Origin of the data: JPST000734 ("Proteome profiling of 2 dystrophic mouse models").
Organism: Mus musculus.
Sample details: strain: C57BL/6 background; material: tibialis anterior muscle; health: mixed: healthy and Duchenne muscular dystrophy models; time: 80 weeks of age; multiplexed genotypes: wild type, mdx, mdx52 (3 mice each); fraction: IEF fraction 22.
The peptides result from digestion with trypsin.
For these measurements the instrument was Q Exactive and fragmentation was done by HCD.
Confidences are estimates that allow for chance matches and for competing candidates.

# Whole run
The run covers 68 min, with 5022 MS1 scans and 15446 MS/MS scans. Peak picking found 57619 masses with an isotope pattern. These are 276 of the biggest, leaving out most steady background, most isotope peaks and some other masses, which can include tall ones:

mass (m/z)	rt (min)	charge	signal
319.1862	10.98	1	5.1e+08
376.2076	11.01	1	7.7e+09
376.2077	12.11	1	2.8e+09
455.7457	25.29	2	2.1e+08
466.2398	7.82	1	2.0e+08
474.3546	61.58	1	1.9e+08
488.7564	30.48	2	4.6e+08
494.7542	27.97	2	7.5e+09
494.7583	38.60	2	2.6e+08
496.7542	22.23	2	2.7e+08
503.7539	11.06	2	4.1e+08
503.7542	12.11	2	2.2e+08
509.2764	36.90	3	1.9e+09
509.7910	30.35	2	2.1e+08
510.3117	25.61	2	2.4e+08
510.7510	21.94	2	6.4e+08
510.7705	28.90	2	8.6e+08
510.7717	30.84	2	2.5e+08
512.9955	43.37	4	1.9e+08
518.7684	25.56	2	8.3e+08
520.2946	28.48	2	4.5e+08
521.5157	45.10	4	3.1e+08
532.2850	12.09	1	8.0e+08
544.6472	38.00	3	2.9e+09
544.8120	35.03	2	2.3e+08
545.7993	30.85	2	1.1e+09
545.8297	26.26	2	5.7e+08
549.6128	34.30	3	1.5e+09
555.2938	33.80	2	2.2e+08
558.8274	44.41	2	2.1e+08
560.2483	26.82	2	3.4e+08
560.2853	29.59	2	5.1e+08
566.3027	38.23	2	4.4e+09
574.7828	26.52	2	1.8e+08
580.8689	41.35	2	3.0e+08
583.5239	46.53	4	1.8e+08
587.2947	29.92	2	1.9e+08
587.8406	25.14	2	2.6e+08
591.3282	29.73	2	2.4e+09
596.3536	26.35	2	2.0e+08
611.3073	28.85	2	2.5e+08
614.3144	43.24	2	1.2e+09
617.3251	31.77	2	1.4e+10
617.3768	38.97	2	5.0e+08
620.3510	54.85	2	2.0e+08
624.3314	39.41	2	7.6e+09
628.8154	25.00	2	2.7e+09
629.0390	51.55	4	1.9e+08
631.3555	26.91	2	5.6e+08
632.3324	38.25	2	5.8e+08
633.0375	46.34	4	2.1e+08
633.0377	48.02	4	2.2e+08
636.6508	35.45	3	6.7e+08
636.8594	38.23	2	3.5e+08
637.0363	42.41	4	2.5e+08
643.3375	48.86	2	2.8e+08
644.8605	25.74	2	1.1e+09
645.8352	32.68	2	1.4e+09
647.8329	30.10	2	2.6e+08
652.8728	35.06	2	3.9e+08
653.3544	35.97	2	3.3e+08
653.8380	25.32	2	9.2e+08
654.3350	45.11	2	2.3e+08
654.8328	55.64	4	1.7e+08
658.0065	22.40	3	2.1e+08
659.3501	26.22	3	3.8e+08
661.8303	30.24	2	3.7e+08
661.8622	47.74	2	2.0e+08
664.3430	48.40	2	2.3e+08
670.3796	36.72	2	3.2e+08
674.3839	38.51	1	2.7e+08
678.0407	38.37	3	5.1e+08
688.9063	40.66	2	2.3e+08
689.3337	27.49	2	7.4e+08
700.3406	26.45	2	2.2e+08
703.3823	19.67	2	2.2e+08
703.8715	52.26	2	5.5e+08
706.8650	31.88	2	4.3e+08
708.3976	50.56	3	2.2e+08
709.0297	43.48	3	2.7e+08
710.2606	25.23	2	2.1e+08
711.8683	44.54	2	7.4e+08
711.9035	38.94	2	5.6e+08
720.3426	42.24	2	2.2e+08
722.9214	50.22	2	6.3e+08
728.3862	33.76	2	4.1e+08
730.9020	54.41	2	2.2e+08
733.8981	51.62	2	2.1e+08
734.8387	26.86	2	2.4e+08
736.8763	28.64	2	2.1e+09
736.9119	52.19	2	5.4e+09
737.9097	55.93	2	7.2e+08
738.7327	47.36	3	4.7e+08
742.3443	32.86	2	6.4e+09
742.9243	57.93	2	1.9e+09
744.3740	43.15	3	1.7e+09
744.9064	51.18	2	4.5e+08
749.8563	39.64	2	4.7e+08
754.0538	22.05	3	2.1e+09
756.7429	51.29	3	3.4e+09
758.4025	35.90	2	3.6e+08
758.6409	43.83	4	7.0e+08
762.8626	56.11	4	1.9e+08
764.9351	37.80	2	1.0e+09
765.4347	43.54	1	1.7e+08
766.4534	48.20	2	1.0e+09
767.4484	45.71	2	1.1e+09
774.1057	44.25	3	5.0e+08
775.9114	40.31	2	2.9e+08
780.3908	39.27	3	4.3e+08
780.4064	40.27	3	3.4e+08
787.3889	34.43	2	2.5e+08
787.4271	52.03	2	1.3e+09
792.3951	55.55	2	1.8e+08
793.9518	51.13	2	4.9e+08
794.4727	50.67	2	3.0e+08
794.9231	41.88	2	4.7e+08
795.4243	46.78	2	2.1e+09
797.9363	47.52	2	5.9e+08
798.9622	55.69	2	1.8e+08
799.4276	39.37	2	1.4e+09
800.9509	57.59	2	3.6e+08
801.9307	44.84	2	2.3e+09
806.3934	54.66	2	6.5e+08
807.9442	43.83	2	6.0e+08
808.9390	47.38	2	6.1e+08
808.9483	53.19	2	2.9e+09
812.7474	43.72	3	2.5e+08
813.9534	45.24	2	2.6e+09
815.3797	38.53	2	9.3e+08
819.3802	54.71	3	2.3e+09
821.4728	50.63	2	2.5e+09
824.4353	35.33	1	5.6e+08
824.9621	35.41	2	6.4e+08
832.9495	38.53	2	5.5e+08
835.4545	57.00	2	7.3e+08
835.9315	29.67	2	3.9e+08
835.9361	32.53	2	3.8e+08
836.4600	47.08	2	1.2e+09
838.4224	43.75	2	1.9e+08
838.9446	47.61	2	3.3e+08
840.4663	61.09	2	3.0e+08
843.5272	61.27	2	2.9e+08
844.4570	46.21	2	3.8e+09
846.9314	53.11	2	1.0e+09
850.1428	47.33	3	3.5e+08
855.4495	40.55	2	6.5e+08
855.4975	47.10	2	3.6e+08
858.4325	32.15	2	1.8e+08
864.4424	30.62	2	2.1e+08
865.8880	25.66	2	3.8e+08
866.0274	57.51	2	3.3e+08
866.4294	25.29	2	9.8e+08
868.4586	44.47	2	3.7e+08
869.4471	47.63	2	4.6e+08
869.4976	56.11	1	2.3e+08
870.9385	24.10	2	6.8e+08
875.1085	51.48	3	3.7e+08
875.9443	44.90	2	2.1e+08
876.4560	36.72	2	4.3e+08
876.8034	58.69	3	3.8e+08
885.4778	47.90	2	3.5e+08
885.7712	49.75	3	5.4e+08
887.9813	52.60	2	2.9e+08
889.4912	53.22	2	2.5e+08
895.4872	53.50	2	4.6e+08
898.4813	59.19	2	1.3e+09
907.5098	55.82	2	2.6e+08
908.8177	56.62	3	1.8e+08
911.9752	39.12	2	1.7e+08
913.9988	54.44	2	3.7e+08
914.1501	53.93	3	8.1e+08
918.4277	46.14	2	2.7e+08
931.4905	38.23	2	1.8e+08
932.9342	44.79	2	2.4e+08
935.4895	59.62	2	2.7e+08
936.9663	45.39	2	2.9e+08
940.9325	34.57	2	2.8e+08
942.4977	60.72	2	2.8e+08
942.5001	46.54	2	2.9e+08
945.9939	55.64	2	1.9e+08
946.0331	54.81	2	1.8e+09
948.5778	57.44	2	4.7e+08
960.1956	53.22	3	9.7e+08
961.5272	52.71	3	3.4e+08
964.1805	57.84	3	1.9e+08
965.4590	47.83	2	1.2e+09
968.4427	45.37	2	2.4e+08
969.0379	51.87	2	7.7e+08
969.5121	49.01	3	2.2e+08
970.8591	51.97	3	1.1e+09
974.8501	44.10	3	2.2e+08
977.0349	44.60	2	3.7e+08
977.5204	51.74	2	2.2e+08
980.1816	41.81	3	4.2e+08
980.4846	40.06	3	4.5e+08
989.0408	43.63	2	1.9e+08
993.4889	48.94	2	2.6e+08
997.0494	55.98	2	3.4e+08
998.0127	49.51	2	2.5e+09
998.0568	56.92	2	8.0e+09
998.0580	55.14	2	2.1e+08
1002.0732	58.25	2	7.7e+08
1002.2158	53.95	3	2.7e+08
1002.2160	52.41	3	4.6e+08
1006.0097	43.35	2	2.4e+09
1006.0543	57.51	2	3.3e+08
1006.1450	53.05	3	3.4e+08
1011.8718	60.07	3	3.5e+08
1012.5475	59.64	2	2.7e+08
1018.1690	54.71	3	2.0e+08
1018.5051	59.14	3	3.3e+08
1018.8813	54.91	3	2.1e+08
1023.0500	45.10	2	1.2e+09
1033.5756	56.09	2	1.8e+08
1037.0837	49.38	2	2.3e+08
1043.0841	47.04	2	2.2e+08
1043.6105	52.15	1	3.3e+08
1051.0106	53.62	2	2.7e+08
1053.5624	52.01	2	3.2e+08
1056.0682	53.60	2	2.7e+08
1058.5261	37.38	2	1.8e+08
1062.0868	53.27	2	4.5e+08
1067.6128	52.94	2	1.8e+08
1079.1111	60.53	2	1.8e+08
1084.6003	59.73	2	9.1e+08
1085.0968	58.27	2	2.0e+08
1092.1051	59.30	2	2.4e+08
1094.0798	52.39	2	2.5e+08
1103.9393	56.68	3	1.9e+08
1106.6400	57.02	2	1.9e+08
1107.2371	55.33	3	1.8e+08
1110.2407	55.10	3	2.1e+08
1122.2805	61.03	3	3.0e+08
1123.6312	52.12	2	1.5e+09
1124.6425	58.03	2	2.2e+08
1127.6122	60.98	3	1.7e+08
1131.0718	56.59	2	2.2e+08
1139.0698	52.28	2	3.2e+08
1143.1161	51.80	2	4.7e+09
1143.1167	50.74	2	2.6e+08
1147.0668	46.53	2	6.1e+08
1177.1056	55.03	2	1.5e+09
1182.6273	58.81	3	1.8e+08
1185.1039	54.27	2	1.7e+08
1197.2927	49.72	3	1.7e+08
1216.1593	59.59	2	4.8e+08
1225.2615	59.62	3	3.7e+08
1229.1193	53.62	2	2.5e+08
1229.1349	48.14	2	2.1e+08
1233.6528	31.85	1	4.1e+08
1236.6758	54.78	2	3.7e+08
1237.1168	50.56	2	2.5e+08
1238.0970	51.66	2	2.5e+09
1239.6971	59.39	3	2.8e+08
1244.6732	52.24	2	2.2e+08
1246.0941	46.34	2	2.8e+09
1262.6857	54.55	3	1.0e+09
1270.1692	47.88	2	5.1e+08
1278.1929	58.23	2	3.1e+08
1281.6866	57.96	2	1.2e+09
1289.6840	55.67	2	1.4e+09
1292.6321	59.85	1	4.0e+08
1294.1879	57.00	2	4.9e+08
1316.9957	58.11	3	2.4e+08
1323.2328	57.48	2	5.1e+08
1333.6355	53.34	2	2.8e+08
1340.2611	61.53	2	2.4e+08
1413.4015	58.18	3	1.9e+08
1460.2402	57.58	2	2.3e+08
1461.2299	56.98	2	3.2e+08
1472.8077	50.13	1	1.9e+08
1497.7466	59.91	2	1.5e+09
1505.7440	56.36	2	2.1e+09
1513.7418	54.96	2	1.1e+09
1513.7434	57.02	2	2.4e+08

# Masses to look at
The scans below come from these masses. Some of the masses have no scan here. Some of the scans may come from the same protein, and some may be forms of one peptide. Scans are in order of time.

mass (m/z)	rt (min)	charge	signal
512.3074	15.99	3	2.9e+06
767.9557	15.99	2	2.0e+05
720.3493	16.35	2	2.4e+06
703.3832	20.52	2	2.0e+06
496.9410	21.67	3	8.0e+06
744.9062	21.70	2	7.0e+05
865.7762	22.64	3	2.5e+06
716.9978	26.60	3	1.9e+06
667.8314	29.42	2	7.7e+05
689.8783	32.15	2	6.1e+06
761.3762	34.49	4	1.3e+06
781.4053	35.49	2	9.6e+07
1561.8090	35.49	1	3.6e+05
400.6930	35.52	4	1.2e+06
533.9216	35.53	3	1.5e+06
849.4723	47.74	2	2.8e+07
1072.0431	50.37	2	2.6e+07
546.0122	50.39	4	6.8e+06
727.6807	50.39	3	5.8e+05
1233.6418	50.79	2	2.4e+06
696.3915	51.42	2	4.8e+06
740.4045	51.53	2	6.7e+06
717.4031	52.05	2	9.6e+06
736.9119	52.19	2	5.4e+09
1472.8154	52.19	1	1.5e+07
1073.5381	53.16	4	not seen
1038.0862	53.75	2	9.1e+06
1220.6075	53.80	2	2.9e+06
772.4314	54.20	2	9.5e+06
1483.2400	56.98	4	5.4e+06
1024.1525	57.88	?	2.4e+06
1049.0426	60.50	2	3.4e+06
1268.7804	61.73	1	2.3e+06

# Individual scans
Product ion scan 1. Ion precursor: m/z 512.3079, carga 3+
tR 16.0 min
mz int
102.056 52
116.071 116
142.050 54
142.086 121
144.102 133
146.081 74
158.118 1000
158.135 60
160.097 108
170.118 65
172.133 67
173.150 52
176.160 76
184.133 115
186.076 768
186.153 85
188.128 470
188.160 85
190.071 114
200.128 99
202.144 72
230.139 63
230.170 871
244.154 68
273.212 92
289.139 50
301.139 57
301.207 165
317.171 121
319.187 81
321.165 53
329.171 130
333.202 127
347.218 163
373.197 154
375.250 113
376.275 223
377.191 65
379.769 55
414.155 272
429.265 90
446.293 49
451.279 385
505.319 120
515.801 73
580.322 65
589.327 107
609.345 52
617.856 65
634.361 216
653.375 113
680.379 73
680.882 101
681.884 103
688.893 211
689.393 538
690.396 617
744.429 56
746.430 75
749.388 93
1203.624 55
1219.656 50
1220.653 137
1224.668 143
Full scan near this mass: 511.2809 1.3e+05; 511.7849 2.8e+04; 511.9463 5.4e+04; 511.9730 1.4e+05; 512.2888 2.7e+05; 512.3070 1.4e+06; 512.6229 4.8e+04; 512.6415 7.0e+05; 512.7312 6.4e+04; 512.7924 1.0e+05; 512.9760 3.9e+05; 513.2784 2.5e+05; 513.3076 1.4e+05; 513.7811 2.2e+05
Assignments:
376.28 → y1
505.32 → y2
634.36 → y3
749.39 → y4
617.86 → y6++
301.21 → b1
429.27 → b2
451.28 → b4++
515.80 → b5++
580.32 → b6++
244.15 → y2-H2O++
609.35 → y6-NH3++
273.21 → a1
102.06 → imm. E
230.17 → cleaved tag
Proposed sequence: [TMT6plex]-AQK[TMT6plex]DEEK[TMT6plex] [99%]
Source protein: Tropomyosin alpha-1 chain (Tpm1, P58771)

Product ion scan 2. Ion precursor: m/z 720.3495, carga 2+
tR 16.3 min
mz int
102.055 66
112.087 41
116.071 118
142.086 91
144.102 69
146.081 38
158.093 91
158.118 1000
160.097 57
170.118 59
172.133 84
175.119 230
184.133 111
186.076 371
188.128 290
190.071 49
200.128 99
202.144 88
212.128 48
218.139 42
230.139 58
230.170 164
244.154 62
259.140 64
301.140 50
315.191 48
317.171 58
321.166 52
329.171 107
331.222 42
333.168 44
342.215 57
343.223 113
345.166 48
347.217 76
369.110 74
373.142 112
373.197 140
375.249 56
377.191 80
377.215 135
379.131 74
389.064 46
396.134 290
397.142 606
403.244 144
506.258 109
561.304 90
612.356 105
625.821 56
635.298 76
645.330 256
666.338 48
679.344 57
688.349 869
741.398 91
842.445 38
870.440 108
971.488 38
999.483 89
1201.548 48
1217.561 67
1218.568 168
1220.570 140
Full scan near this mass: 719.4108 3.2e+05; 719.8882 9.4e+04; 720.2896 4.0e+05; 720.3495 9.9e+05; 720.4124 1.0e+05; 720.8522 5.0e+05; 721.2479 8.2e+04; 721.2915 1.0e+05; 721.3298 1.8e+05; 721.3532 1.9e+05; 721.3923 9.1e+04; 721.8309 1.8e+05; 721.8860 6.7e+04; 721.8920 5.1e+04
Assignments:
175.12 → y1
377.22 → y3
506.26 → y4
635.30 → y5
561.30 → y7++
625.82 → y8++
158.09 → y1-NH3
259.14 → y2-NH3
612.36 → b3-CH4SO
741.40 → b4-CH4SO
870.44 → b5-CH4SO
999.48 → b6-CH4SO
688.35 → prec-CH4SO++
102.06 → imm. E
112.09 → imm. R-NH3
230.17 → cleaved tag
Proposed sequence: [Acetyl]-M[Oxidation]EK[TMT6plex]EEETTR [90%]
Source protein: AHNAK nucleoprotein (Ahnak, E9Q616)

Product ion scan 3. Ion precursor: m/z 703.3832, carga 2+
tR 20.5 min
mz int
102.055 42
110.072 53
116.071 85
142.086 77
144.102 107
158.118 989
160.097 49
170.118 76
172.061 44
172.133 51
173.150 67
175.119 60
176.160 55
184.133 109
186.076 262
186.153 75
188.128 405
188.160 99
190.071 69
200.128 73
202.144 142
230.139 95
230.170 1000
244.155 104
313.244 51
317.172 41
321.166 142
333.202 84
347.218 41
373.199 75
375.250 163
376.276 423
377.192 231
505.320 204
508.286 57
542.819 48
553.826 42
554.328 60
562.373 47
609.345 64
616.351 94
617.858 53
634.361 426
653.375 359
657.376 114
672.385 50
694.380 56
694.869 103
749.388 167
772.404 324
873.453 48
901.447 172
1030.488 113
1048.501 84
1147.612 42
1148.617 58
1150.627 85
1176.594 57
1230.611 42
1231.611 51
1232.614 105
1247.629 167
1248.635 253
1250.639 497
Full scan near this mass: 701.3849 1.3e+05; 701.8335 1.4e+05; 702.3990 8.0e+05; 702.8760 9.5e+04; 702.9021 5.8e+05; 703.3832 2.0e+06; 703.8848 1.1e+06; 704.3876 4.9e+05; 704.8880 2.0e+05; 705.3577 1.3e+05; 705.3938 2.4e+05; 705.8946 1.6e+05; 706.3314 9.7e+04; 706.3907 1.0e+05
Relative to scan 1, this peptide measures about 129.15 Da lighter. Shared peaks include that scan's y1, y2, y3 and y4.
Assignments:
376.28 → y1
505.32 → y2
634.36 → y3
749.39 → y4
657.38 → b3
772.40 → b4
901.45 → b5
1030.49 → b6
616.35 → y3-H2O
873.45 → a5
694.38 → prec-H2O++
694.87 → prec-NH3++
102.06 → imm. E
230.17 → cleaved tag
Proposed sequence: [TMT6plex]-AQK[Succinyl]DEEK[TMT6plex] [90%]
Source protein: Tropomyosin alpha-1 chain (Tpm1, P58771)

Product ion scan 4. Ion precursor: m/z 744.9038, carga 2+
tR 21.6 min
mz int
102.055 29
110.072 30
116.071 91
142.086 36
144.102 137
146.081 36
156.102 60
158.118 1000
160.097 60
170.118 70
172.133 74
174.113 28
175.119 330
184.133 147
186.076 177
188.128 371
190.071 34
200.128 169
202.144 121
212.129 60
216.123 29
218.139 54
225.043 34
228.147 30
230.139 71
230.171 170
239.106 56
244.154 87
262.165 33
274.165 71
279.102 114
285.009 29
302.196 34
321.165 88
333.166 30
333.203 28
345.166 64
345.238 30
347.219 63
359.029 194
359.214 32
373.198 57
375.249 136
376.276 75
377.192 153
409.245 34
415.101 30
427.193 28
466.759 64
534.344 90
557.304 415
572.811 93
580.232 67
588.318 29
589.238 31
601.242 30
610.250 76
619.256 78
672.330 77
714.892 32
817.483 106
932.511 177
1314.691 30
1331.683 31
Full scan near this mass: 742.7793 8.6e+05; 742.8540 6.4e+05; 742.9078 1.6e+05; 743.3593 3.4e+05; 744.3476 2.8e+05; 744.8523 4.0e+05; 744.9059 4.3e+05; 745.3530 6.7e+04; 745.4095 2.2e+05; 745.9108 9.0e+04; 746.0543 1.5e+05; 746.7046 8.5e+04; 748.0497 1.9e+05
Assignments:
175.12 → y1
557.30 → y5
672.33 → y6
572.81 → y8++
817.48 → b3
932.51 → b4
466.76 → b4++
1314.69 → b8
427.19 → y4-NH3
588.32 → internal K[TMT6plex]DD
230.17 → cleaved tag
Proposed sequence: [TMT6plex]-DK[TMT6plex]DDLGPDR [85%]
Source protein: GTPase-activating protein and VPS9 domain-containing protein 1 (Gapvd1, Q6PAR5)

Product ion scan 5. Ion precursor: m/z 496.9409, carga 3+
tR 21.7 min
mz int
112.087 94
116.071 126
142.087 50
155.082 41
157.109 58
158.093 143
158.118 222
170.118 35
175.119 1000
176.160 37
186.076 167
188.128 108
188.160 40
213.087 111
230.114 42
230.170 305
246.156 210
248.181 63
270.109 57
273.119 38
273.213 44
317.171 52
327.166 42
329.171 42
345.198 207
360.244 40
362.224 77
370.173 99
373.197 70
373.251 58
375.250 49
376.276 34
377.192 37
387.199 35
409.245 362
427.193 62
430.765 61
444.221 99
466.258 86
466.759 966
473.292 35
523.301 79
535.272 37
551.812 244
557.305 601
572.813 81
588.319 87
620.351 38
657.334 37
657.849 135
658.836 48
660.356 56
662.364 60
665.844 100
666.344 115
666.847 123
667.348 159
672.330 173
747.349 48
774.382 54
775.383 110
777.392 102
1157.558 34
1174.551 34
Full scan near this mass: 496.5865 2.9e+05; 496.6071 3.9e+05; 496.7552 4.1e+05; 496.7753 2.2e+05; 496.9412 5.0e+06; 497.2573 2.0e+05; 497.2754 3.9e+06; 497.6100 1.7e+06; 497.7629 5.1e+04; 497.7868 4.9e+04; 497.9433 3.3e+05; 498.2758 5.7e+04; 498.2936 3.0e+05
The same neutral mass as scan 4, at another charge and at about the same time. The peaks in common include scan 4's b4++, y1, y5, y6 and y8++.
Assignments:
175.12 → y1
387.20 → y3
444.22 → y4
557.31 → y5
672.33 → y6
572.81 → y8++
345.20 → b1
409.25 → b3++
466.76 → b4++
523.30 → b5++
551.81 → b6++
657.85 → b8++
157.11 → y1-H2O
158.09 → y1-NH3
273.12 → y2-NH3
370.17 → y3-NH3
427.19 → y4-NH3
155.08 → internal GP
213.09 → internal PD
270.11 → internal GPD
473.29 → internal K[TMT6plex]D
588.32 → internal K[TMT6plex]DD
112.09 → imm. R-NH3
230.17 → cleaved tag
Proposed sequence: [TMT6plex]-DK[TMT6plex]DDLGPDR [99%]
Source protein: GTPase-activating protein and VPS9 domain-containing protein 1 (Gapvd1, Q6PAR5)

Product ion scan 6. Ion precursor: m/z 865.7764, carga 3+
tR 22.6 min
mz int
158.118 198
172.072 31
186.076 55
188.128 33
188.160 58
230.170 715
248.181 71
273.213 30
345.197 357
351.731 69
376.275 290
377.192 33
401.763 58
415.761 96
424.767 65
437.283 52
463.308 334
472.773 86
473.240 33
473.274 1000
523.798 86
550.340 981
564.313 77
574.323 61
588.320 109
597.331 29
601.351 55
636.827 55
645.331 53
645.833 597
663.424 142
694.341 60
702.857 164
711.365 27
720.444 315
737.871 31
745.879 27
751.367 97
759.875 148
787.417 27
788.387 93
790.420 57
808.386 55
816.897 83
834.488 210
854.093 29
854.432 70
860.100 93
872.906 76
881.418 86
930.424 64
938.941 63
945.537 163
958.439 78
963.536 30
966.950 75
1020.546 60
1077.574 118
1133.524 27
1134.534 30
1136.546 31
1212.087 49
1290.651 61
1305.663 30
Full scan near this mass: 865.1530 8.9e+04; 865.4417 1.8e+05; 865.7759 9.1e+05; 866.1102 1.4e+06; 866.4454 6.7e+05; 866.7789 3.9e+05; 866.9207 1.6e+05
Assignments:
376.28 → y1
463.31 → y2
550.34 → y3
663.42 → y4
720.44 → y5
834.49 → y6
963.54 → y7
1020.55 → y8
1077.57 → y9
1305.66 → y11
345.20 → b1
351.73 → b2++
415.76 → b3++
945.54 → b4
473.27 → b4++
523.80 → b5++
588.32 → b6++
1290.65 → b7
645.83 → b7++
702.86 → b8++
759.88 → b9++
788.39 → b10++
816.90 → b11++
881.42 → b12++
966.95 → b14++
636.83 → b7-H2O++
694.34 → b8-NH3++
751.37 → b9-NH3++
808.39 → b11-NH3++
872.91 → b12-NH3++
958.44 → b14-NH3++
860.10 → prec-NH3+++
172.07 → internal NG
601.35 → internal K[TMT6plex]QD
230.17 → cleaved tag
Proposed sequence: [TMT6plex]-DK[TMT6plex]QDTEDNNGGENGISSK[TMT6plex] [99%]
Source protein: Myosin light chain kinase family, member 4 (Mylk4, A0A5F8MPR5)

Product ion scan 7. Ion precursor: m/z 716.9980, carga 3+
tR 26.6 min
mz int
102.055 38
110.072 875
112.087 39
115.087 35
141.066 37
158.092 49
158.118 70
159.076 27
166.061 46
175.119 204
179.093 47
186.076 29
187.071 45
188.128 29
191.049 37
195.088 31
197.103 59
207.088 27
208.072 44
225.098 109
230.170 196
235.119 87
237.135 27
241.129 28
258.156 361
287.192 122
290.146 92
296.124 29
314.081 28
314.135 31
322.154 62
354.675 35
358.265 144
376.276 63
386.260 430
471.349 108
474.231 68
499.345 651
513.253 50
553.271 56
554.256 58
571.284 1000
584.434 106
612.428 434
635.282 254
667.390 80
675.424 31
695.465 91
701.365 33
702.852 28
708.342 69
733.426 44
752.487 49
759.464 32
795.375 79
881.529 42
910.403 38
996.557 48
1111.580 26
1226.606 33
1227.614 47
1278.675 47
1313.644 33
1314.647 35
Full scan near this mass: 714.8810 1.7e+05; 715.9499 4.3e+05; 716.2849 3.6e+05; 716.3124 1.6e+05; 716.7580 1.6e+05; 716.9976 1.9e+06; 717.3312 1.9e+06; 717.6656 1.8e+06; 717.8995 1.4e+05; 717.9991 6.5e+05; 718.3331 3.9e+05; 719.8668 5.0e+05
Assignments:
175.12 → y1
322.15 → y2
635.28 → y5
287.19 → b1
386.26 → b2
499.35 → b3
612.43 → b4
759.46 → b5
158.09 → y1-NH3
258.16 → y2-CH4SO
474.23 → y4-CH4SO
571.28 → y5-CH4SO
708.34 → y6-CH4SO
795.38 → y7-CH4SO
910.40 → y8-CH4SO
695.47 → b5-CH4SO
752.49 → b6-CH4SO
881.53 → b7-CH4SO
996.56 → b8-CH4SO
1111.58 → b9-CH4SO
1226.61 → b10-CH4SO
1313.64 → b11-CH4SO
358.27 → a2
471.35 → a3
584.43 → a4
159.08 → internal GE-CO
187.07 → internal GE
197.10 → internal SH-CO
207.09 → internal SH-H2O
225.10 → internal SH
235.12 → internal HP
296.12 → internal PSE-H2O
314.14 → internal PSE
102.06 → imm. E
110.07 → imm. H
112.09 → imm. R-NH3
230.17 → cleaved tag
1227.61 → b10-CH4SO isotope
1314.65 → b11-CH4SO isotope
Proposed sequence: [TMT6plex]-GVIIM[Oxidation]GEDDDSHPSEM[Oxidation]R [99%]
Source protein: PITH domain-containing protein 1 (Pithd1, Q8BWR2)

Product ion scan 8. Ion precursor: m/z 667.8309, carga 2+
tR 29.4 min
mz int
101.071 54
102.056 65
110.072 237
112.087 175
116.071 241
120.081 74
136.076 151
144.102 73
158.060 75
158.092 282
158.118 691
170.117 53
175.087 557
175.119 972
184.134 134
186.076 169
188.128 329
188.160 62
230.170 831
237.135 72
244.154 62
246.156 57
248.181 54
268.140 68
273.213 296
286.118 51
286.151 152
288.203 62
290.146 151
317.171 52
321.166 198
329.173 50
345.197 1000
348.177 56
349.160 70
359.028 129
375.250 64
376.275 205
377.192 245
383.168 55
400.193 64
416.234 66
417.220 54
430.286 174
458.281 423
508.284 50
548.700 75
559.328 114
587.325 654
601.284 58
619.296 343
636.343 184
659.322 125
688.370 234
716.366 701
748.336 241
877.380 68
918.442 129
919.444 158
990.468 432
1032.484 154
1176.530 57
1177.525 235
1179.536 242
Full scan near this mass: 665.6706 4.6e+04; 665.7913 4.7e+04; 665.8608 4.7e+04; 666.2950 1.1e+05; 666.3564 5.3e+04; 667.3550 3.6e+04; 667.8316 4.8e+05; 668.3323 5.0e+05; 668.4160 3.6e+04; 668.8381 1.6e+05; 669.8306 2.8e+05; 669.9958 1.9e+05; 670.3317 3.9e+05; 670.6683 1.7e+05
Assignments:
175.12 → y1
417.22 → y3
619.30 → y4
748.34 → y5
877.38 → y6
990.47 → y7
345.20 → b1
458.28 → b2
587.33 → b3
716.37 → b4
918.44 → b5
1032.48 → b6
158.09 → y1-NH3
286.15 → y2-NH3
400.19 → y3-NH3
601.28 → y4-H2O
430.29 → a2
559.33 → a3
688.37 → a4
659.32 → prec-NH3++
101.07 → imm. Q
102.06 → imm. E
112.09 → imm. R-NH3
230.17 → cleaved tag
Proposed sequence: [TMT6plex]-DLEEW[Oxidation]NQR [90%]
Source protein: Clathrin light chain B (Cltb, Q6IRU5)

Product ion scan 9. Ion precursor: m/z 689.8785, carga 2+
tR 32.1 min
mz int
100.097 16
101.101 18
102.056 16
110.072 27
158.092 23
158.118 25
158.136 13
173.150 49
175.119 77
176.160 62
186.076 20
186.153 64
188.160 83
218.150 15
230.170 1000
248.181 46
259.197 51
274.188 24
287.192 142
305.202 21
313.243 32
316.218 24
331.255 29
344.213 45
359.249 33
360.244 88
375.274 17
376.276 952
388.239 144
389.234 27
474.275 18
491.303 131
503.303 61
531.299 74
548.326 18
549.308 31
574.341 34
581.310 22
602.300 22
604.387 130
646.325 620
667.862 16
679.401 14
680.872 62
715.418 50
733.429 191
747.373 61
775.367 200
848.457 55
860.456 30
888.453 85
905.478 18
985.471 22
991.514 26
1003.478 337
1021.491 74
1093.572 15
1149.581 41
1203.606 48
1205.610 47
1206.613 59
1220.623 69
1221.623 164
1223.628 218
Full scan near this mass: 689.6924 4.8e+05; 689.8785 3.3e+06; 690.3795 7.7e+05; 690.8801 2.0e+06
Assignments:
376.28 → y1
491.30 → y2
604.39 → y3
733.43 → y4
848.46 → y5
991.51 → y6
287.19 → b1
388.24 → b2
531.30 → b3
646.33 → b4
775.37 → b5
888.45 → b6
1003.48 → b7
359.25 → y1-NH3
474.28 → y2-NH3
715.42 → y4-H2O
985.47 → b7-H2O
259.20 → a1
360.24 → a2
503.30 → a3
747.37 → a5
860.46 → a6
680.87 → prec-H2O++
102.06 → imm. E
230.17 → cleaved tag
Proposed sequence: [TMT6plex]-GTE[Methyl]DELDK[TMT6plex] [90%]
Source protein: Tropomyosin alpha-1 chain (Tpm1, P58771) (or a close relative)

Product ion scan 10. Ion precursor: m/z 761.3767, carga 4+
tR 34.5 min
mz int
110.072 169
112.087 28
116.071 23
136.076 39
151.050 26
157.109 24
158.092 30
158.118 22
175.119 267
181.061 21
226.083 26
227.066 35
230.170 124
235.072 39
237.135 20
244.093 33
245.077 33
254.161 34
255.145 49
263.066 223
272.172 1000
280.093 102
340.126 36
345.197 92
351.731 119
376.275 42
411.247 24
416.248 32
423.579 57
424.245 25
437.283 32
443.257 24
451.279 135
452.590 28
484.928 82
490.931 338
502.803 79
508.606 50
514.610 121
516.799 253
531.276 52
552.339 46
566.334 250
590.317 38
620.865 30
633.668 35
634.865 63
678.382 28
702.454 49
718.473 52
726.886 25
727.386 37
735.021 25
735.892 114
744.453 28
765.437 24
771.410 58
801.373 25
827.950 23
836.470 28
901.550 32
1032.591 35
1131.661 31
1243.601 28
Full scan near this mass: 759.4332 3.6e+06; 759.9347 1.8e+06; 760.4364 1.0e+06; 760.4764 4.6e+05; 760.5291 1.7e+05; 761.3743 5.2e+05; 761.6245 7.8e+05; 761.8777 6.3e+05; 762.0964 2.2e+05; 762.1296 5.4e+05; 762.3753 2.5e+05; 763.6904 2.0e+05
Assignments:
175.12 → y1
272.17 → y2
801.37 → y7
702.45 → b2
351.73 → b2++
901.55 → b4
451.28 → b4++
1032.59 → b5
516.80 → b5++
1131.66 → b6
566.33 → b6++
634.87 → b7++
423.58 → b7+++
678.38 → b8++
452.59 → b8+++
735.89 → b9++
490.93 → b9+++
771.41 → b10++
514.61 → b10+++
827.95 → b11++
590.32 → b12+++
1243.60 → b18++
157.11 → y1-H2O
158.09 → y1-NH3
254.16 → y2-H2O
255.15 → y2-NH3
726.89 → b9-H2O++
727.39 → b9-NH3++
226.08 → internal NE-H2O
227.07 → internal ED-H2O
237.14 → internal VH
244.09 → internal NE
245.08 → internal ED
340.13 → internal HSN[Deamidated]
110.07 → imm. H
112.09 → imm. R-NH3
230.17 → cleaved tag
Proposed sequence: [TMT6plex]-K[TMT6plex]DAQMVHSN[Deamidated]ALNEDTQDELGDPR [98%]
Source protein: Alpha-2-macroglobulin receptor-associated protein (Lrpap1, P55302)

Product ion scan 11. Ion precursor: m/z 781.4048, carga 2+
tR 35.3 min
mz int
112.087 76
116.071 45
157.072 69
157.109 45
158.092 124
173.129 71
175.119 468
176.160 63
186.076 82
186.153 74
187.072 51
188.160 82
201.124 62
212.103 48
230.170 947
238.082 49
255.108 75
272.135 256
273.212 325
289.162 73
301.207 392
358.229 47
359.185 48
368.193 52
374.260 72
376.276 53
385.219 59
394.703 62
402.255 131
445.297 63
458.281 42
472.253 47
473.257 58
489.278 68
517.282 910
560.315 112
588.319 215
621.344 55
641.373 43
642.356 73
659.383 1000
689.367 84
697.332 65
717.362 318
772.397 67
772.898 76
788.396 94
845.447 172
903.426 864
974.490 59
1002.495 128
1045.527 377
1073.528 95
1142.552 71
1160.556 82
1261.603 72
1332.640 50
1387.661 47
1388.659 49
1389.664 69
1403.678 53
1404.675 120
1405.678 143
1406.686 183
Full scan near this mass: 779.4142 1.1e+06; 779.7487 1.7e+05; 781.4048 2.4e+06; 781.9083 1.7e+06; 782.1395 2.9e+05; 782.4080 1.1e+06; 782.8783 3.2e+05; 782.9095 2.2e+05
Assignments:
175.12 → y1
289.16 → y2
489.28 → y4
560.32 → y5
659.38 → y6
845.45 → y8
974.49 → y9
1045.53 → y10
1261.60 → y12
301.21 → b1
402.26 → b2
517.28 → b3
588.32 → b4
717.36 → b5
788.40 → b6
903.43 → b7
1002.50 → b8
1073.53 → b9
1160.56 → b10
157.11 → y1-H2O
158.09 → y1-NH3
272.14 → y2-NH3
385.22 → y3-NH3
472.25 → y4-NH3
641.37 → y6-H2O
642.36 → y6-NH3
1142.55 → b10-H2O
273.21 → a1
374.26 → a2
689.37 → a5
772.40 → prec-H2O++
772.90 → prec-NH3++
173.13 → internal SL-CO
187.07 → internal DA
201.12 → internal SL
112.09 → imm. R-NH3
230.17 → cleaved tag
Proposed sequence: [TMT6plex]-ATDAEADVASLNR [99%]
Source protein: Tropomyosin alpha-1 chain (Tpm1, P58771) (or a close relative)

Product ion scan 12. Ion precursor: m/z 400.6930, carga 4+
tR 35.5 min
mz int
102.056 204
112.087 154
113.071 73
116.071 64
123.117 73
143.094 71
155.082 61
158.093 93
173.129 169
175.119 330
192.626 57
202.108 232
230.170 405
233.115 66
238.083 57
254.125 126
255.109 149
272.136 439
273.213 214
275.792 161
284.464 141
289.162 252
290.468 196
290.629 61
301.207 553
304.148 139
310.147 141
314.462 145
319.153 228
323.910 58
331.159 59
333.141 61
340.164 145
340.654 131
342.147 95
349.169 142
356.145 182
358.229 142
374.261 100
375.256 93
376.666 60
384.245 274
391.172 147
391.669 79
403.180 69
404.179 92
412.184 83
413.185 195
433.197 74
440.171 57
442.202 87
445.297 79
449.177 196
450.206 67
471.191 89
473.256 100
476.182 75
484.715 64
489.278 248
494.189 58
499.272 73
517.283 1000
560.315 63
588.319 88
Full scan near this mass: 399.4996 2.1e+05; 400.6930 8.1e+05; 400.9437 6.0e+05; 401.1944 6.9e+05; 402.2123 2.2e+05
Compared with scan 11, the neutral mass is about 37.95 Da heavier. Recurring here: that scan's b1, b3, b4, y1, y2, y4 and y5.
Assignments:
175.12 → y1
289.16 → y2
489.28 → y4
560.32 → y5
442.20 → y8++
301.21 → b1
517.28 → b3
588.32 → b4
158.09 → y1-NH3
272.14 → y2-NH3
433.20 → y8-H2O++
384.25 → b2-H2O
499.27 → b3-H2O
273.21 → a1
374.26 → a2
102.06 → imm. E
112.09 → imm. R-NH3
230.17 → cleaved tag
Proposed sequence: [TMT6plex]-ATDAEADVASLNR, carrying a calcium ion in place of two protons (+37.947 Da) at an undetermined site [90%]
Source protein: Tropomyosin alpha-1 chain (Tpm1, P58771) (or a close relative)

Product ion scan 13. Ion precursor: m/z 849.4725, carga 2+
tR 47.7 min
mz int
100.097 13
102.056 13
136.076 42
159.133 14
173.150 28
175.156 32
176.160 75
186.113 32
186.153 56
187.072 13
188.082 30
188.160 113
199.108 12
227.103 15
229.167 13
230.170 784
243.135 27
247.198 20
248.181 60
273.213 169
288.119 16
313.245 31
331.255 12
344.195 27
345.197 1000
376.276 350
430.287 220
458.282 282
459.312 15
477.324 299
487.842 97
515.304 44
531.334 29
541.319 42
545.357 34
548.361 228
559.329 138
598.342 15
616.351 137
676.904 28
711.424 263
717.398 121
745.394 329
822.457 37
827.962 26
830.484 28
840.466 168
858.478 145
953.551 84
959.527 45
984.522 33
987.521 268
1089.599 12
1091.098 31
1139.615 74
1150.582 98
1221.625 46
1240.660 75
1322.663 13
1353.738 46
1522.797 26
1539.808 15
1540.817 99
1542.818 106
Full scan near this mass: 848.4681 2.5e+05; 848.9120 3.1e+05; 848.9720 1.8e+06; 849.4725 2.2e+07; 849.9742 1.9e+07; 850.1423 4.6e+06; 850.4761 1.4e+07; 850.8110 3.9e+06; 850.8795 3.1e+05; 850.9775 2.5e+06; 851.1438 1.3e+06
Assignments:
376.28 → y1
477.32 → y2
548.36 → y3
711.42 → y4
840.47 → y5
953.55 → y6
1139.62 → y8
1240.66 → y9
1353.74 → y10
345.20 → b1
458.28 → b2
559.33 → b3
616.35 → b4
745.39 → b5
858.48 → b6
987.52 → b7
1150.58 → b8
1221.63 → b9
1322.66 → b10
459.31 → y2-H2O
822.46 → y5-H2O
541.32 → b3-H2O
598.34 → b4-H2O
430.29 → a2
531.33 → a3
717.40 → a5
830.48 → a6
959.53 → a7
187.07 → internal GE
243.14 → internal EL
288.12 → internal TGE
102.06 → imm. E
136.08 → imm. Y
230.17 → cleaved tag
Proposed sequence: [TMT6plex]-DITGELEYATK[TMT6plex] [99%]
Source protein: PITH domain-containing protein 1 (Pithd1, Q8BWR2)

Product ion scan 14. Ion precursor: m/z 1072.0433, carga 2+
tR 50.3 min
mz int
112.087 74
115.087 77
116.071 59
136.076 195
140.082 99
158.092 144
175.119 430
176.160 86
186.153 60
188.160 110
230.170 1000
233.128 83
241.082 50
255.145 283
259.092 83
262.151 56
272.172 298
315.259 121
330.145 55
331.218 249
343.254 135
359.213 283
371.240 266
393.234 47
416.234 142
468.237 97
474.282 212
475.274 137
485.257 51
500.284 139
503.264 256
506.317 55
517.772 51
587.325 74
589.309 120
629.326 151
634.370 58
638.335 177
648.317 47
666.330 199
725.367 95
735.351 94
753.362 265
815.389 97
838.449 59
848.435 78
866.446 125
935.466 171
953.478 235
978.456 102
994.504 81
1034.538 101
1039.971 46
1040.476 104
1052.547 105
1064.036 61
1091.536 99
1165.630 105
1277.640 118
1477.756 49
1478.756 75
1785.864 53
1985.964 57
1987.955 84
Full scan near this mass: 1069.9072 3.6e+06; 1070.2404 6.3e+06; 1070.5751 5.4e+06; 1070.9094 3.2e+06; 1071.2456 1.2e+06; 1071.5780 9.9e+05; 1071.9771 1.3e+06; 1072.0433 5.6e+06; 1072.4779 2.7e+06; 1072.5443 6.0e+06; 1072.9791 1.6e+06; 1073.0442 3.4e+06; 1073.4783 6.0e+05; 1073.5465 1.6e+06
Assignments:
175.12 → y1
272.17 → y2
371.24 → y3
500.28 → y4
629.33 → y5
815.39 → y7
978.46 → y8
1091.54 → y9
1277.64 → y11
1477.76 → y13
359.21 → b1
416.23 → b2
503.26 → b3
666.33 → b4
753.36 → b5
866.45 → b6
953.48 → b7
1052.55 → b8
1165.63 → b9
158.09 → y1-NH3
255.15 → y2-NH3
485.26 → b3-H2O
648.32 → b4-H2O
735.35 → b5-H2O
848.44 → b6-H2O
935.47 → b7-H2O
1034.54 → b8-H2O
331.22 → a1
475.27 → a3
638.34 → a4
725.37 → a5
838.45 → a6
241.08 → internal EE-H2O
259.09 → internal EE
112.09 → imm. R-NH3
136.08 → imm. Y
230.17 → cleaved tag
1478.76 → y13 isotope
Proposed sequence: [TMT6plex]-EGSYSISVLYGEEEVPR [99%]
Source protein: Filamin-A (Flna, Q8BTM8)

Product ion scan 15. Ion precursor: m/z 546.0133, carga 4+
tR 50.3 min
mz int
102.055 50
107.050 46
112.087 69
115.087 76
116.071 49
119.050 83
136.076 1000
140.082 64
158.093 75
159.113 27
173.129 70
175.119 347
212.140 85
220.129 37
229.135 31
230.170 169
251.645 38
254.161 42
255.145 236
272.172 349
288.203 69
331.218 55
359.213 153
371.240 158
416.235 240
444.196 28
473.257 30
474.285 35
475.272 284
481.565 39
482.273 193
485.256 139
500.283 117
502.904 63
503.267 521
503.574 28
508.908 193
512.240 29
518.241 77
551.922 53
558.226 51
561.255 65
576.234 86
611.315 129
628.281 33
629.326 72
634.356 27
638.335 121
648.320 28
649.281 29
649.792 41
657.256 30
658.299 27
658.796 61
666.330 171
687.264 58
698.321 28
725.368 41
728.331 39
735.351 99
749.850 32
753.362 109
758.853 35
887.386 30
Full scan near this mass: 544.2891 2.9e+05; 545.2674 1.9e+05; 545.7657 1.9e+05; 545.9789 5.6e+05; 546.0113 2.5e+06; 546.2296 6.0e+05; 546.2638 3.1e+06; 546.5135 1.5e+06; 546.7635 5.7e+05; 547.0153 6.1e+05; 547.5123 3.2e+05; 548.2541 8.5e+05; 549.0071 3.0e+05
Relative to scan 14, the neutral mass is about 37.95 Da heavier. Recurring here: scan 14's b3, b4, b5, y1, y2, y3, y4 and y5.
Assignments:
175.12 → y1
272.17 → y2
371.24 → y3
500.28 → y4
629.33 → y5
658.30 → y11++
359.21 → b1
416.24 → b2
503.27 → b3
666.33 → b4
753.36 → b5
158.09 → y1-NH3
254.16 → y2-H2O
255.15 → y2-NH3
482.27 → y4-H2O
611.32 → y5-H2O
649.79 → y11-NH3++
749.85 → y13-NH3++
485.26 → b3-H2O
648.32 → b4-H2O
735.35 → b5-H2O
331.22 → a1
475.27 → a3
638.34 → a4
725.37 → a5
102.06 → imm. E
112.09 → imm. R-NH3
136.08 → imm. Y
230.17 → cleaved tag
Proposed sequence: [TMT6plex]-EGSYSISVLYGEEEVPR and a potassium ion in place of a proton (+37.956 Da), position not fixed by the fragments [90%]
Source protein: Filamin-A (Flna, Q8BTM8)

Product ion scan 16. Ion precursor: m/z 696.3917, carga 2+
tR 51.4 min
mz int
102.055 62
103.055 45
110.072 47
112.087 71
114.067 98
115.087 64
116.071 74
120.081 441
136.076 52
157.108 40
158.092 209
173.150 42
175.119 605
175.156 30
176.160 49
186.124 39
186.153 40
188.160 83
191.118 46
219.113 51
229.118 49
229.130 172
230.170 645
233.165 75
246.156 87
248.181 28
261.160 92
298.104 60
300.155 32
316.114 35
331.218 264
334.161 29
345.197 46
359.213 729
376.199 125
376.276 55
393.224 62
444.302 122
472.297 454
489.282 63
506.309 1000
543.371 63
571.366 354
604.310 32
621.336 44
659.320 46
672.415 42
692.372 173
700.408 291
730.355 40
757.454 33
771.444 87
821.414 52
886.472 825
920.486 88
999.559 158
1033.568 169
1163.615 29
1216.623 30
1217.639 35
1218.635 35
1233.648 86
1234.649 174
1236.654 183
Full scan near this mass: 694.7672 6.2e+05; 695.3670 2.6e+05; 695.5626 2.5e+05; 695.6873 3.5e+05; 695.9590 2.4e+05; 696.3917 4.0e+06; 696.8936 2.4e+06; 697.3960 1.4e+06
Assignments:
175.12 → y1
246.16 → y2
393.22 → y3
506.31 → y4
621.34 → y5
692.37 → y6
821.41 → y7
920.49 → y8
1033.57 → y9
359.21 → b1
472.30 → b2
571.37 → b3
700.41 → b4
771.44 → b5
886.47 → b6
999.56 → b7
157.11 → y1-H2O
158.09 → y1-NH3
229.13 → y2-NH3
376.20 → y3-NH3
489.28 → y4-NH3
604.31 → y5-NH3
331.22 → a1
444.30 → a2
543.37 → a3
672.42 → a4
191.12 → internal FA-CO
219.11 → internal FA
229.12 → internal VE
233.17 → internal LF-CO
261.16 → internal LF
298.10 → internal EAD-H2O
300.16 → internal VEA
316.11 → internal EAD
102.06 → imm. E
112.09 → imm. R-NH3
120.08 → imm. F
230.17 → cleaved tag
Proposed sequence: [TMT6plex]-ELVEADLFAR [99%]
Source protein: E3 ubiquitin-protein ligase RNF14 (Rnf14, Q9JI90)

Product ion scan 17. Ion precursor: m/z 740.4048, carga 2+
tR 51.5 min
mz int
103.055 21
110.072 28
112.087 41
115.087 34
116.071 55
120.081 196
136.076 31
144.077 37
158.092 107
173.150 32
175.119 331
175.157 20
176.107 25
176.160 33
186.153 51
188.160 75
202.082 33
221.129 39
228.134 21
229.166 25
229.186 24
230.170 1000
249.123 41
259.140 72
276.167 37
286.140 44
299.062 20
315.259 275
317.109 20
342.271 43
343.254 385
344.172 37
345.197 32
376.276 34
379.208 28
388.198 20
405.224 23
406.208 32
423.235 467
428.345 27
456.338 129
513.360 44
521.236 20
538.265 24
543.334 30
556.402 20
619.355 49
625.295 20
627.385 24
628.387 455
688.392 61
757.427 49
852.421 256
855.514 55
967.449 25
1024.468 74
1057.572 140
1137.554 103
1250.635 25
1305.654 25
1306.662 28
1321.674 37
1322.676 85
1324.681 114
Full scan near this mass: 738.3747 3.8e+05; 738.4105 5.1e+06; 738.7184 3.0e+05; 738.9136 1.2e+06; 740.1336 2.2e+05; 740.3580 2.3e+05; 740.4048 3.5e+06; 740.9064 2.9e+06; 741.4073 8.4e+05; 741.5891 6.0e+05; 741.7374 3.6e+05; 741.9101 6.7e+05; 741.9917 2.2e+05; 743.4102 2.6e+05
Assignments:
175.12 → y1
276.17 → y2
423.24 → y3
538.27 → y4
625.30 → y5
852.42 → y7
967.45 → y8
1024.47 → y9
1137.55 → y10
343.25 → b1
456.34 → b2
513.36 → b3
628.39 → b4
855.51 → b6
1057.57 → b8
158.09 → y1-NH3
259.14 → y2-NH3
405.22 → y3-H2O
406.21 → y3-NH3
521.24 → y4-NH3
315.26 → a1
428.35 → a2
202.08 → internal NS
221.13 → internal FT-CO
228.13 → internal IN
249.12 → internal FT
286.14 → internal LGD
317.11 → internal NSD
112.09 → imm. R-NH3
120.08 → imm. F
230.17 → cleaved tag
Proposed sequence: [TMT6plex]-ILGDINSDFTR [99%]
Source protein: Vacuolar fusion protein CCZ1 homolog (Ccz1, Q8C1Y8)

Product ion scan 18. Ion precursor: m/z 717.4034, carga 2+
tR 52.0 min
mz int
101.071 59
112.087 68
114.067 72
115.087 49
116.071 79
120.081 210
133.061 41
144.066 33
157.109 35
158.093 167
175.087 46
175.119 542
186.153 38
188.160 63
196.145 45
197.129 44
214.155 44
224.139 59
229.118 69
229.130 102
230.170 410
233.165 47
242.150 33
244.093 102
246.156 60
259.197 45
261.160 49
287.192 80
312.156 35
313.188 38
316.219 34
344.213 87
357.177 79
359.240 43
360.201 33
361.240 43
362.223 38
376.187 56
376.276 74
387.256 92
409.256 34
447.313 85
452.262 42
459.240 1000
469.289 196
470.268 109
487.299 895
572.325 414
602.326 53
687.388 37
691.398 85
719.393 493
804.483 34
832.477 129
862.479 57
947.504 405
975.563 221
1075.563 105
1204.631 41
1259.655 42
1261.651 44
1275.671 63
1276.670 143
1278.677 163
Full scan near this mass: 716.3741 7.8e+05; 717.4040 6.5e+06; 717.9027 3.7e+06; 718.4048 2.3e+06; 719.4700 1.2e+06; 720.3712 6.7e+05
Assignments:
175.12 → y1
246.16 → y2
359.24 → y3
487.30 → y4
602.33 → y5
862.48 → y7
975.56 → y8
287.19 → b1
344.21 → b2
459.24 → b3
572.33 → b4
719.39 → b5
832.48 → b6
947.50 → b7
1075.56 → b8
157.11 → y1-H2O
158.09 → y1-NH3
229.13 → y2-NH3
469.29 → y4-H2O
470.27 → y4-NH3
259.20 → a1
316.22 → a2
691.40 → a5
804.48 → a6
214.16 → internal QL-CO
229.12 → internal DI
233.17 → internal IF-CO
242.15 → internal QL
244.09 → internal DQ
261.16 → internal IF
313.19 → internal QLA
357.18 → internal LDQ
376.19 → internal DIF
101.07 → imm. Q
112.09 → imm. R-NH3
120.08 → imm. F
230.17 → cleaved tag
Proposed sequence: [TMT6plex]-GGDIFLDQLAR [99%]
Source protein: E3 ubiquitin-protein ligase HECTD1 (Hectd1, Q69ZR2)

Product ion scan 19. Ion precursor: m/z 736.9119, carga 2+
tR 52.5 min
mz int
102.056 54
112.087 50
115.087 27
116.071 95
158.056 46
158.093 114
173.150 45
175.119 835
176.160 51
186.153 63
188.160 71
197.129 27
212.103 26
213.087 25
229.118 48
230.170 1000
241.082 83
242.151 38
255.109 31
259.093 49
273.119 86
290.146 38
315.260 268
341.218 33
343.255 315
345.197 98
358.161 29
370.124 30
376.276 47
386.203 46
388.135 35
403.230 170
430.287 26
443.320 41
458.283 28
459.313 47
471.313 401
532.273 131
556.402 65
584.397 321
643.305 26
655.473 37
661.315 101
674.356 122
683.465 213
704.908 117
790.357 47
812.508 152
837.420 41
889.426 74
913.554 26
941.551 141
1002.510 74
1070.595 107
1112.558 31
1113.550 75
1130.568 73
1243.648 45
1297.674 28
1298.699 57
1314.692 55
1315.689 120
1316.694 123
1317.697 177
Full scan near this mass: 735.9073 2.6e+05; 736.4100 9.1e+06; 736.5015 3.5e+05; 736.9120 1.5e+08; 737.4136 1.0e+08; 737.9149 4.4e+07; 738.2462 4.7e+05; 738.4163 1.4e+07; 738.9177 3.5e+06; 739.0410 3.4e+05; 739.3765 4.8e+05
Assignments:
175.12 → y1
290.15 → y2
403.23 → y3
532.27 → y4
661.32 → y5
790.36 → y6
889.43 → y7
1002.51 → y8
1130.57 → y9
343.26 → b1
471.31 → b2
584.40 → b3
683.47 → b4
812.51 → b5
941.55 → b6
1070.60 → b7
1298.70 → b9
158.09 → y1-NH3
273.12 → y2-NH3
386.20 → y3-NH3
643.31 → y5-H2O
1112.56 → y9-H2O
1113.55 → y9-NH3
315.26 → a1
443.32 → a2
556.40 → a3
655.47 → a4
913.55 → a6
229.12 → internal VE
241.08 → internal EE-H2O
242.15 → internal QL
259.09 → internal EE
341.22 → internal QLV
358.16 → internal VEE
370.12 → internal EEE-H2O
388.14 → internal EEE
102.06 → imm. E
112.09 → imm. R-NH3
230.17 → cleaved tag
Proposed sequence: [TMT6plex]-IQLVEEELDR [99%]
Source protein: Tropomyosin alpha-1 chain (Tpm1, P58771) (or a close relative)

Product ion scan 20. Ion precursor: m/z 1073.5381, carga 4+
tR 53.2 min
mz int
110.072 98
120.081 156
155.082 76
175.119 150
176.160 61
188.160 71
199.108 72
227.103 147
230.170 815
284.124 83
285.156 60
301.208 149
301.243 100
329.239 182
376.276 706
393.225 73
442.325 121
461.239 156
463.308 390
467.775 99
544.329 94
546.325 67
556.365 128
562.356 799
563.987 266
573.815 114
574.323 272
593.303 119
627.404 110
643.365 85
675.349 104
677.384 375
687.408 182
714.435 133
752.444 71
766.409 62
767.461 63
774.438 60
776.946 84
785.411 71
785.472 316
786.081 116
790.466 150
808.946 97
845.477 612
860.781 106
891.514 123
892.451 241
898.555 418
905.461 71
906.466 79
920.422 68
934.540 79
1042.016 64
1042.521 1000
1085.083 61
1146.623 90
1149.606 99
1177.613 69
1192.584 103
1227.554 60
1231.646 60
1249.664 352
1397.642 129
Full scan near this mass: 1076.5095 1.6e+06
Assignments:
376.28 → y1
562.36 → y2
677.38 → y3
790.47 → y4
891.51 → y5
920.42 → y13++
934.54 → b4
467.78 → b4++
1146.62 → b6
573.82 → b6++
752.44 → b7++
845.48 → b9++
563.99 → b9+++
766.41 → b14+++
1177.61 → b15++
785.41 → b15+++
860.78 → b17+++
284.12 → internal ADP
544.33 → internal DK[TMT6plex]A
120.08 → imm. F
230.17 → cleaved tag
Proposed sequence: [TMT6plex]-MK[TMT6plex]SEPDK[TMT6plex]ADPFSFEGPEIVDC[Carbamidomethyl]DGC[Carbamidomethyl]TIDWK[TMT6plex] via the M+1 peak [90%]
Source protein: Nucleosome assembly protein 1-like 4 (Nap1l4, Q78ZA7)

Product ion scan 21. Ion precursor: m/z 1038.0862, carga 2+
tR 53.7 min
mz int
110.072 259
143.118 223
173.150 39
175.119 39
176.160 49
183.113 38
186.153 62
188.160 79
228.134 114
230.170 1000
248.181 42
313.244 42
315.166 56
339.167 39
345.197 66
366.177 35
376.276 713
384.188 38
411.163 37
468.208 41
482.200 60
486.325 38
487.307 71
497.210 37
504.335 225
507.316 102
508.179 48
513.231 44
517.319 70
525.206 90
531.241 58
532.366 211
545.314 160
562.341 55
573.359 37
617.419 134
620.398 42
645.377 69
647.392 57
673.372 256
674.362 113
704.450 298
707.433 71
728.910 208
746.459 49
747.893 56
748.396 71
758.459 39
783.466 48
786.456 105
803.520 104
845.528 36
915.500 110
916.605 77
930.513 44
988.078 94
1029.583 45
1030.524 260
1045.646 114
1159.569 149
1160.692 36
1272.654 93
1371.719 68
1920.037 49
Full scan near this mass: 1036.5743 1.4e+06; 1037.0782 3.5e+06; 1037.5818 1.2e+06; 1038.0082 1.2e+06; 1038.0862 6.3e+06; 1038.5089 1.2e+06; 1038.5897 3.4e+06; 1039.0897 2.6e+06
Assignments:
376.28 → y1
504.34 → y2
617.42 → y3
704.45 → y4
803.52 → y5
916.61 → y6
1045.65 → y7
545.31 → b2
673.37 → b3
786.46 → b4
915.50 → b5
1030.52 → b6
1159.57 → b7
1272.65 → b8
1371.72 → b9
486.33 → y2-H2O
487.31 → y2-NH3
517.32 → a2
645.38 → a3
758.46 → a4
230.17 → cleaved tag
Proposed sequence: [TMT6plex]-SK[Succinyl]QLEDELVSLQK[TMT6plex] [90%]
Source protein: Tropomyosin alpha-1 chain (Tpm1, P58771)

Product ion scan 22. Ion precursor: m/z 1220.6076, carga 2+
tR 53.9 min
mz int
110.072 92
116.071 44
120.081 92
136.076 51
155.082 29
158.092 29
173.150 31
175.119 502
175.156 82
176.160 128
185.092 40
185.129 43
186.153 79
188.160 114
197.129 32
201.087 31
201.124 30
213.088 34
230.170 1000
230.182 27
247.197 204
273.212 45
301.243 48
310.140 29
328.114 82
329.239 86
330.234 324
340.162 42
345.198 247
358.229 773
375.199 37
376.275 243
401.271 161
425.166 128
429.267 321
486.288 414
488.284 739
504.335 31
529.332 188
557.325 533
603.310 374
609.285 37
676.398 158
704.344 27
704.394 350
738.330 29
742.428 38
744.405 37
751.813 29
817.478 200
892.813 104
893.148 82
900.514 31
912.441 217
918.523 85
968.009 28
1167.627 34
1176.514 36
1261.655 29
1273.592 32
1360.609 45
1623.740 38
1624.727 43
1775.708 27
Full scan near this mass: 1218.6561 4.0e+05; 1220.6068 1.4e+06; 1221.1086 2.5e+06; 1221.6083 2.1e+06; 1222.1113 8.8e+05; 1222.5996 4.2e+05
Assignments:
175.12 → y1
375.20 → y3
488.28 → y4
603.31 → y5
912.44 → y8
1623.74 → y14
358.23 → b1
429.27 → b2
486.29 → b3
557.33 → b4
704.39 → b5
817.48 → b6
918.52 → b7
158.09 → y1-NH3
900.51 → b7-H2O
330.23 → a1
401.27 → a2
529.33 → a4
676.40 → a5
185.09 → internal PD-CO
185.13 → internal LA
201.09 → internal AE
201.12 → internal SL
213.09 → internal PD
310.14 → internal PPD
328.11 → internal PDD
425.17 → internal PPDD
609.29 → internal PPDDLA
120.08 → imm. F
136.08 → imm. Y
230.17 → cleaved tag
Proposed sequence: [TMT6plex]-QAGAFLTYSSLC[Carbamidomethyl]PPDDLAER [99%]
Source protein: Polyunsaturated fatty acid lipoxygenase ALOX15 (Alox15, P39654)

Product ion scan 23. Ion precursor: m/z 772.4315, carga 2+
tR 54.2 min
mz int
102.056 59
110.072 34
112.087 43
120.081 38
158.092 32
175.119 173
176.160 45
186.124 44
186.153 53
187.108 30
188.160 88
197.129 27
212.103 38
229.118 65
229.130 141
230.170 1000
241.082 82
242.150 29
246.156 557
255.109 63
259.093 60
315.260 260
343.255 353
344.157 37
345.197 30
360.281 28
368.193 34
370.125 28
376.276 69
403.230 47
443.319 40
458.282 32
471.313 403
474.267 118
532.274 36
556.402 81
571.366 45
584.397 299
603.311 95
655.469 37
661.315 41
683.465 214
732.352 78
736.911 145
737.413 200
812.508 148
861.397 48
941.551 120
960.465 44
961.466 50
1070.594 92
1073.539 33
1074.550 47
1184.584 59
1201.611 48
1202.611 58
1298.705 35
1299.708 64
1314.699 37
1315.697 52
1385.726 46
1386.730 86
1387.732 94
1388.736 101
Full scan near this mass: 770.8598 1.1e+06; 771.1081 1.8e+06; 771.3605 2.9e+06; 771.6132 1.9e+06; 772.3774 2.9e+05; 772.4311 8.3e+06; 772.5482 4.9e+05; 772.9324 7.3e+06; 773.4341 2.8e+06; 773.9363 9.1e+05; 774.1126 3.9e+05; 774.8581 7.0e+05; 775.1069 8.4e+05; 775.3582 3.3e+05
Against scan 19, the neutral mass is about 71.04 Da heavier. Recurring here: scan 19's b1, b2, b3, b4, b5, b6, b7 and b9. Shifted by that mass: that scan's y1 to 246.16 (y2 here), y3 to 474.27 (y4 here), y4 to 603.31 (y5 here), y5 to 732.35 (y6 here), y6 to 861.40 (y7 here).
Assignments:
246.16 → y2
474.27 → y4
603.31 → y5
732.35 → y6
861.40 → y7
960.47 → y8
1073.54 → y9
1201.61 → y10
343.26 → b1
471.31 → b2
584.40 → b3
683.47 → b4
812.51 → b5
941.55 → b6
1070.59 → b7
1298.71 → b9
229.13 → y2-NH3
344.16 → y3-NH3
1184.58 → y10-NH3
315.26 → a1
443.32 → a2
556.40 → a3
655.47 → a4
229.12 → internal VE
241.08 → internal EE-H2O
242.15 → internal QL
259.09 → internal EE
102.06 → imm. E
112.09 → imm. R-NH3
230.17 → cleaved tag
961.47 → y8 isotope
1202.61 → y10 isotope
Proposed sequence: [TMT6plex]-IQLVEEELDRA [99%]
Source protein: Tropomyosin alpha-1 chain (Tpm1, P58771) (or a close relative)

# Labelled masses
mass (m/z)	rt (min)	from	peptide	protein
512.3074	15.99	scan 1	[TMT6plex]-AQK[TMT6plex]DEEK[TMT6plex]	Tpm1
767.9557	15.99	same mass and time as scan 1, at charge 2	[TMT6plex]-AQK[TMT6plex]DEEK[TMT6plex]	Tpm1
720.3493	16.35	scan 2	[Acetyl]-M[Oxidation]EK[TMT6plex]EEETTR	Ahnak
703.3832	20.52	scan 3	[TMT6plex]-AQK[Succinyl]DEEK[TMT6plex]	Tpm1
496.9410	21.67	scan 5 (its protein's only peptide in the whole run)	[TMT6plex]-DK[TMT6plex]DDLGPDR	Gapvd1 (rests on one peptide)
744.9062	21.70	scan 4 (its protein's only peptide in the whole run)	[TMT6plex]-DK[TMT6plex]DDLGPDR	Gapvd1 (rests on one peptide)
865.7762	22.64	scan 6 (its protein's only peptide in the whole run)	[TMT6plex]-DK[TMT6plex]QDTEDNNGGENGISSK[TMT6plex]	Mylk4 (rests on one peptide)
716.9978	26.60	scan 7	[TMT6plex]-GVIIM[Oxidation]GEDDDSHPSEM[Oxidation]R	Pithd1
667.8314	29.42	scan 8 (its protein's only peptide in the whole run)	[TMT6plex]-DLEEW[Oxidation]NQR	Cltb (rests on one peptide)
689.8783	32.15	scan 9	[TMT6plex]-GTE[Methyl]DELDK[TMT6plex]	Tpm1 (or a close relative)
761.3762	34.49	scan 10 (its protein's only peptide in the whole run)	[TMT6plex]-K[TMT6plex]DAQMVHSN[Deamidated]ALNEDTQDELGDPR	Lrpap1 (rests on one peptide)
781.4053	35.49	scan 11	[TMT6plex]-ATDAEADVASLNR	Tpm1 (or a close relative)
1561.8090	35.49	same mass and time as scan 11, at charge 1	[TMT6plex]-ATDAEADVASLNR	Tpm1 (or a close relative)
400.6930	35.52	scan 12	[TMT6plex]-ATDAEADVASLNR and a calcium ion in place of two protons (+37.947 Da), position not fixed by the fragments	Tpm1 (or a close relative)
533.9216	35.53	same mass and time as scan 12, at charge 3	[TMT6plex]-ATDAEADVASLNR + a calcium ion in place of two protons (+37.947 Da) (site open)	Tpm1 (or a close relative)
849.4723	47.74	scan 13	[TMT6plex]-DITGELEYATK[TMT6plex]	Pithd1
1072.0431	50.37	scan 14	[TMT6plex]-EGSYSISVLYGEEEVPR	Flna
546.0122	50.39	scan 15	[TMT6plex]-EGSYSISVLYGEEEVPR and a potassium ion in place of a proton (+37.956 Da), position not fixed by the fragments	Flna
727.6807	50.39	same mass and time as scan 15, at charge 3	[TMT6plex]-EGSYSISVLYGEEEVPR with a potassium ion in place of a proton (+37.956 Da); the site is not settled	Flna
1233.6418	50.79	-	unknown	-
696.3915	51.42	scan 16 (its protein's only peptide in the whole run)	[TMT6plex]-ELVEADLFAR	Rnf14 (rests on one peptide)
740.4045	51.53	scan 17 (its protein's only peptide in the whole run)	[TMT6plex]-ILGDINSDFTR	Ccz1 (rests on one peptide)
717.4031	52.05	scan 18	[TMT6plex]-GGDIFLDQLAR	Hectd1
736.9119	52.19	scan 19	[TMT6plex]-IQLVEEELDR	Tpm1 (or a close relative)
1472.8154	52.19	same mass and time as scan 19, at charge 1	[TMT6plex]-IQLVEEELDR	Tpm1 (or a close relative)
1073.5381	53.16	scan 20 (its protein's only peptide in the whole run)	[TMT6plex]-MK[TMT6plex]SEPDK[TMT6plex]ADPFSFEGPEIVDC[Carbamidomethyl]DGC[Carbamidomethyl]TIDWK[TMT6plex] via the M+1 peak	Nap1l4 (rests on one peptide)
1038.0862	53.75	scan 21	[TMT6plex]-SK[Succinyl]QLEDELVSLQK[TMT6plex]	Tpm1
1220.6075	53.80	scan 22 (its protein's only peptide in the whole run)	[TMT6plex]-QAGAFLTYSSLC[Carbamidomethyl]PPDDLAER	Alox15 (rests on one peptide)
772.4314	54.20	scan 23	[TMT6plex]-IQLVEEELDRA	Tpm1 (or a close relative)
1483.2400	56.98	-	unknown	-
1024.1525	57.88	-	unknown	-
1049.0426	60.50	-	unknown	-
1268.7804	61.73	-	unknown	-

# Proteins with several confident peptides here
- Scans 1, 3, 9, 11, 12, 19, 21 and 23: 6 peptides of Tropomyosin alpha-1 chain (Tpm1, P58771). These scans cover residues 36-48, 52-59, 78-90, 92-102 and 134-140 of its 284 residues. 4 of the peptides could also come from a close relative.
- Scans 7 and 13: 2 peptides of PITH domain-containing protein 1 (Pithd1, Q8BWR2). These scans cover residues 90-106 and 132-142 of its 211 residues.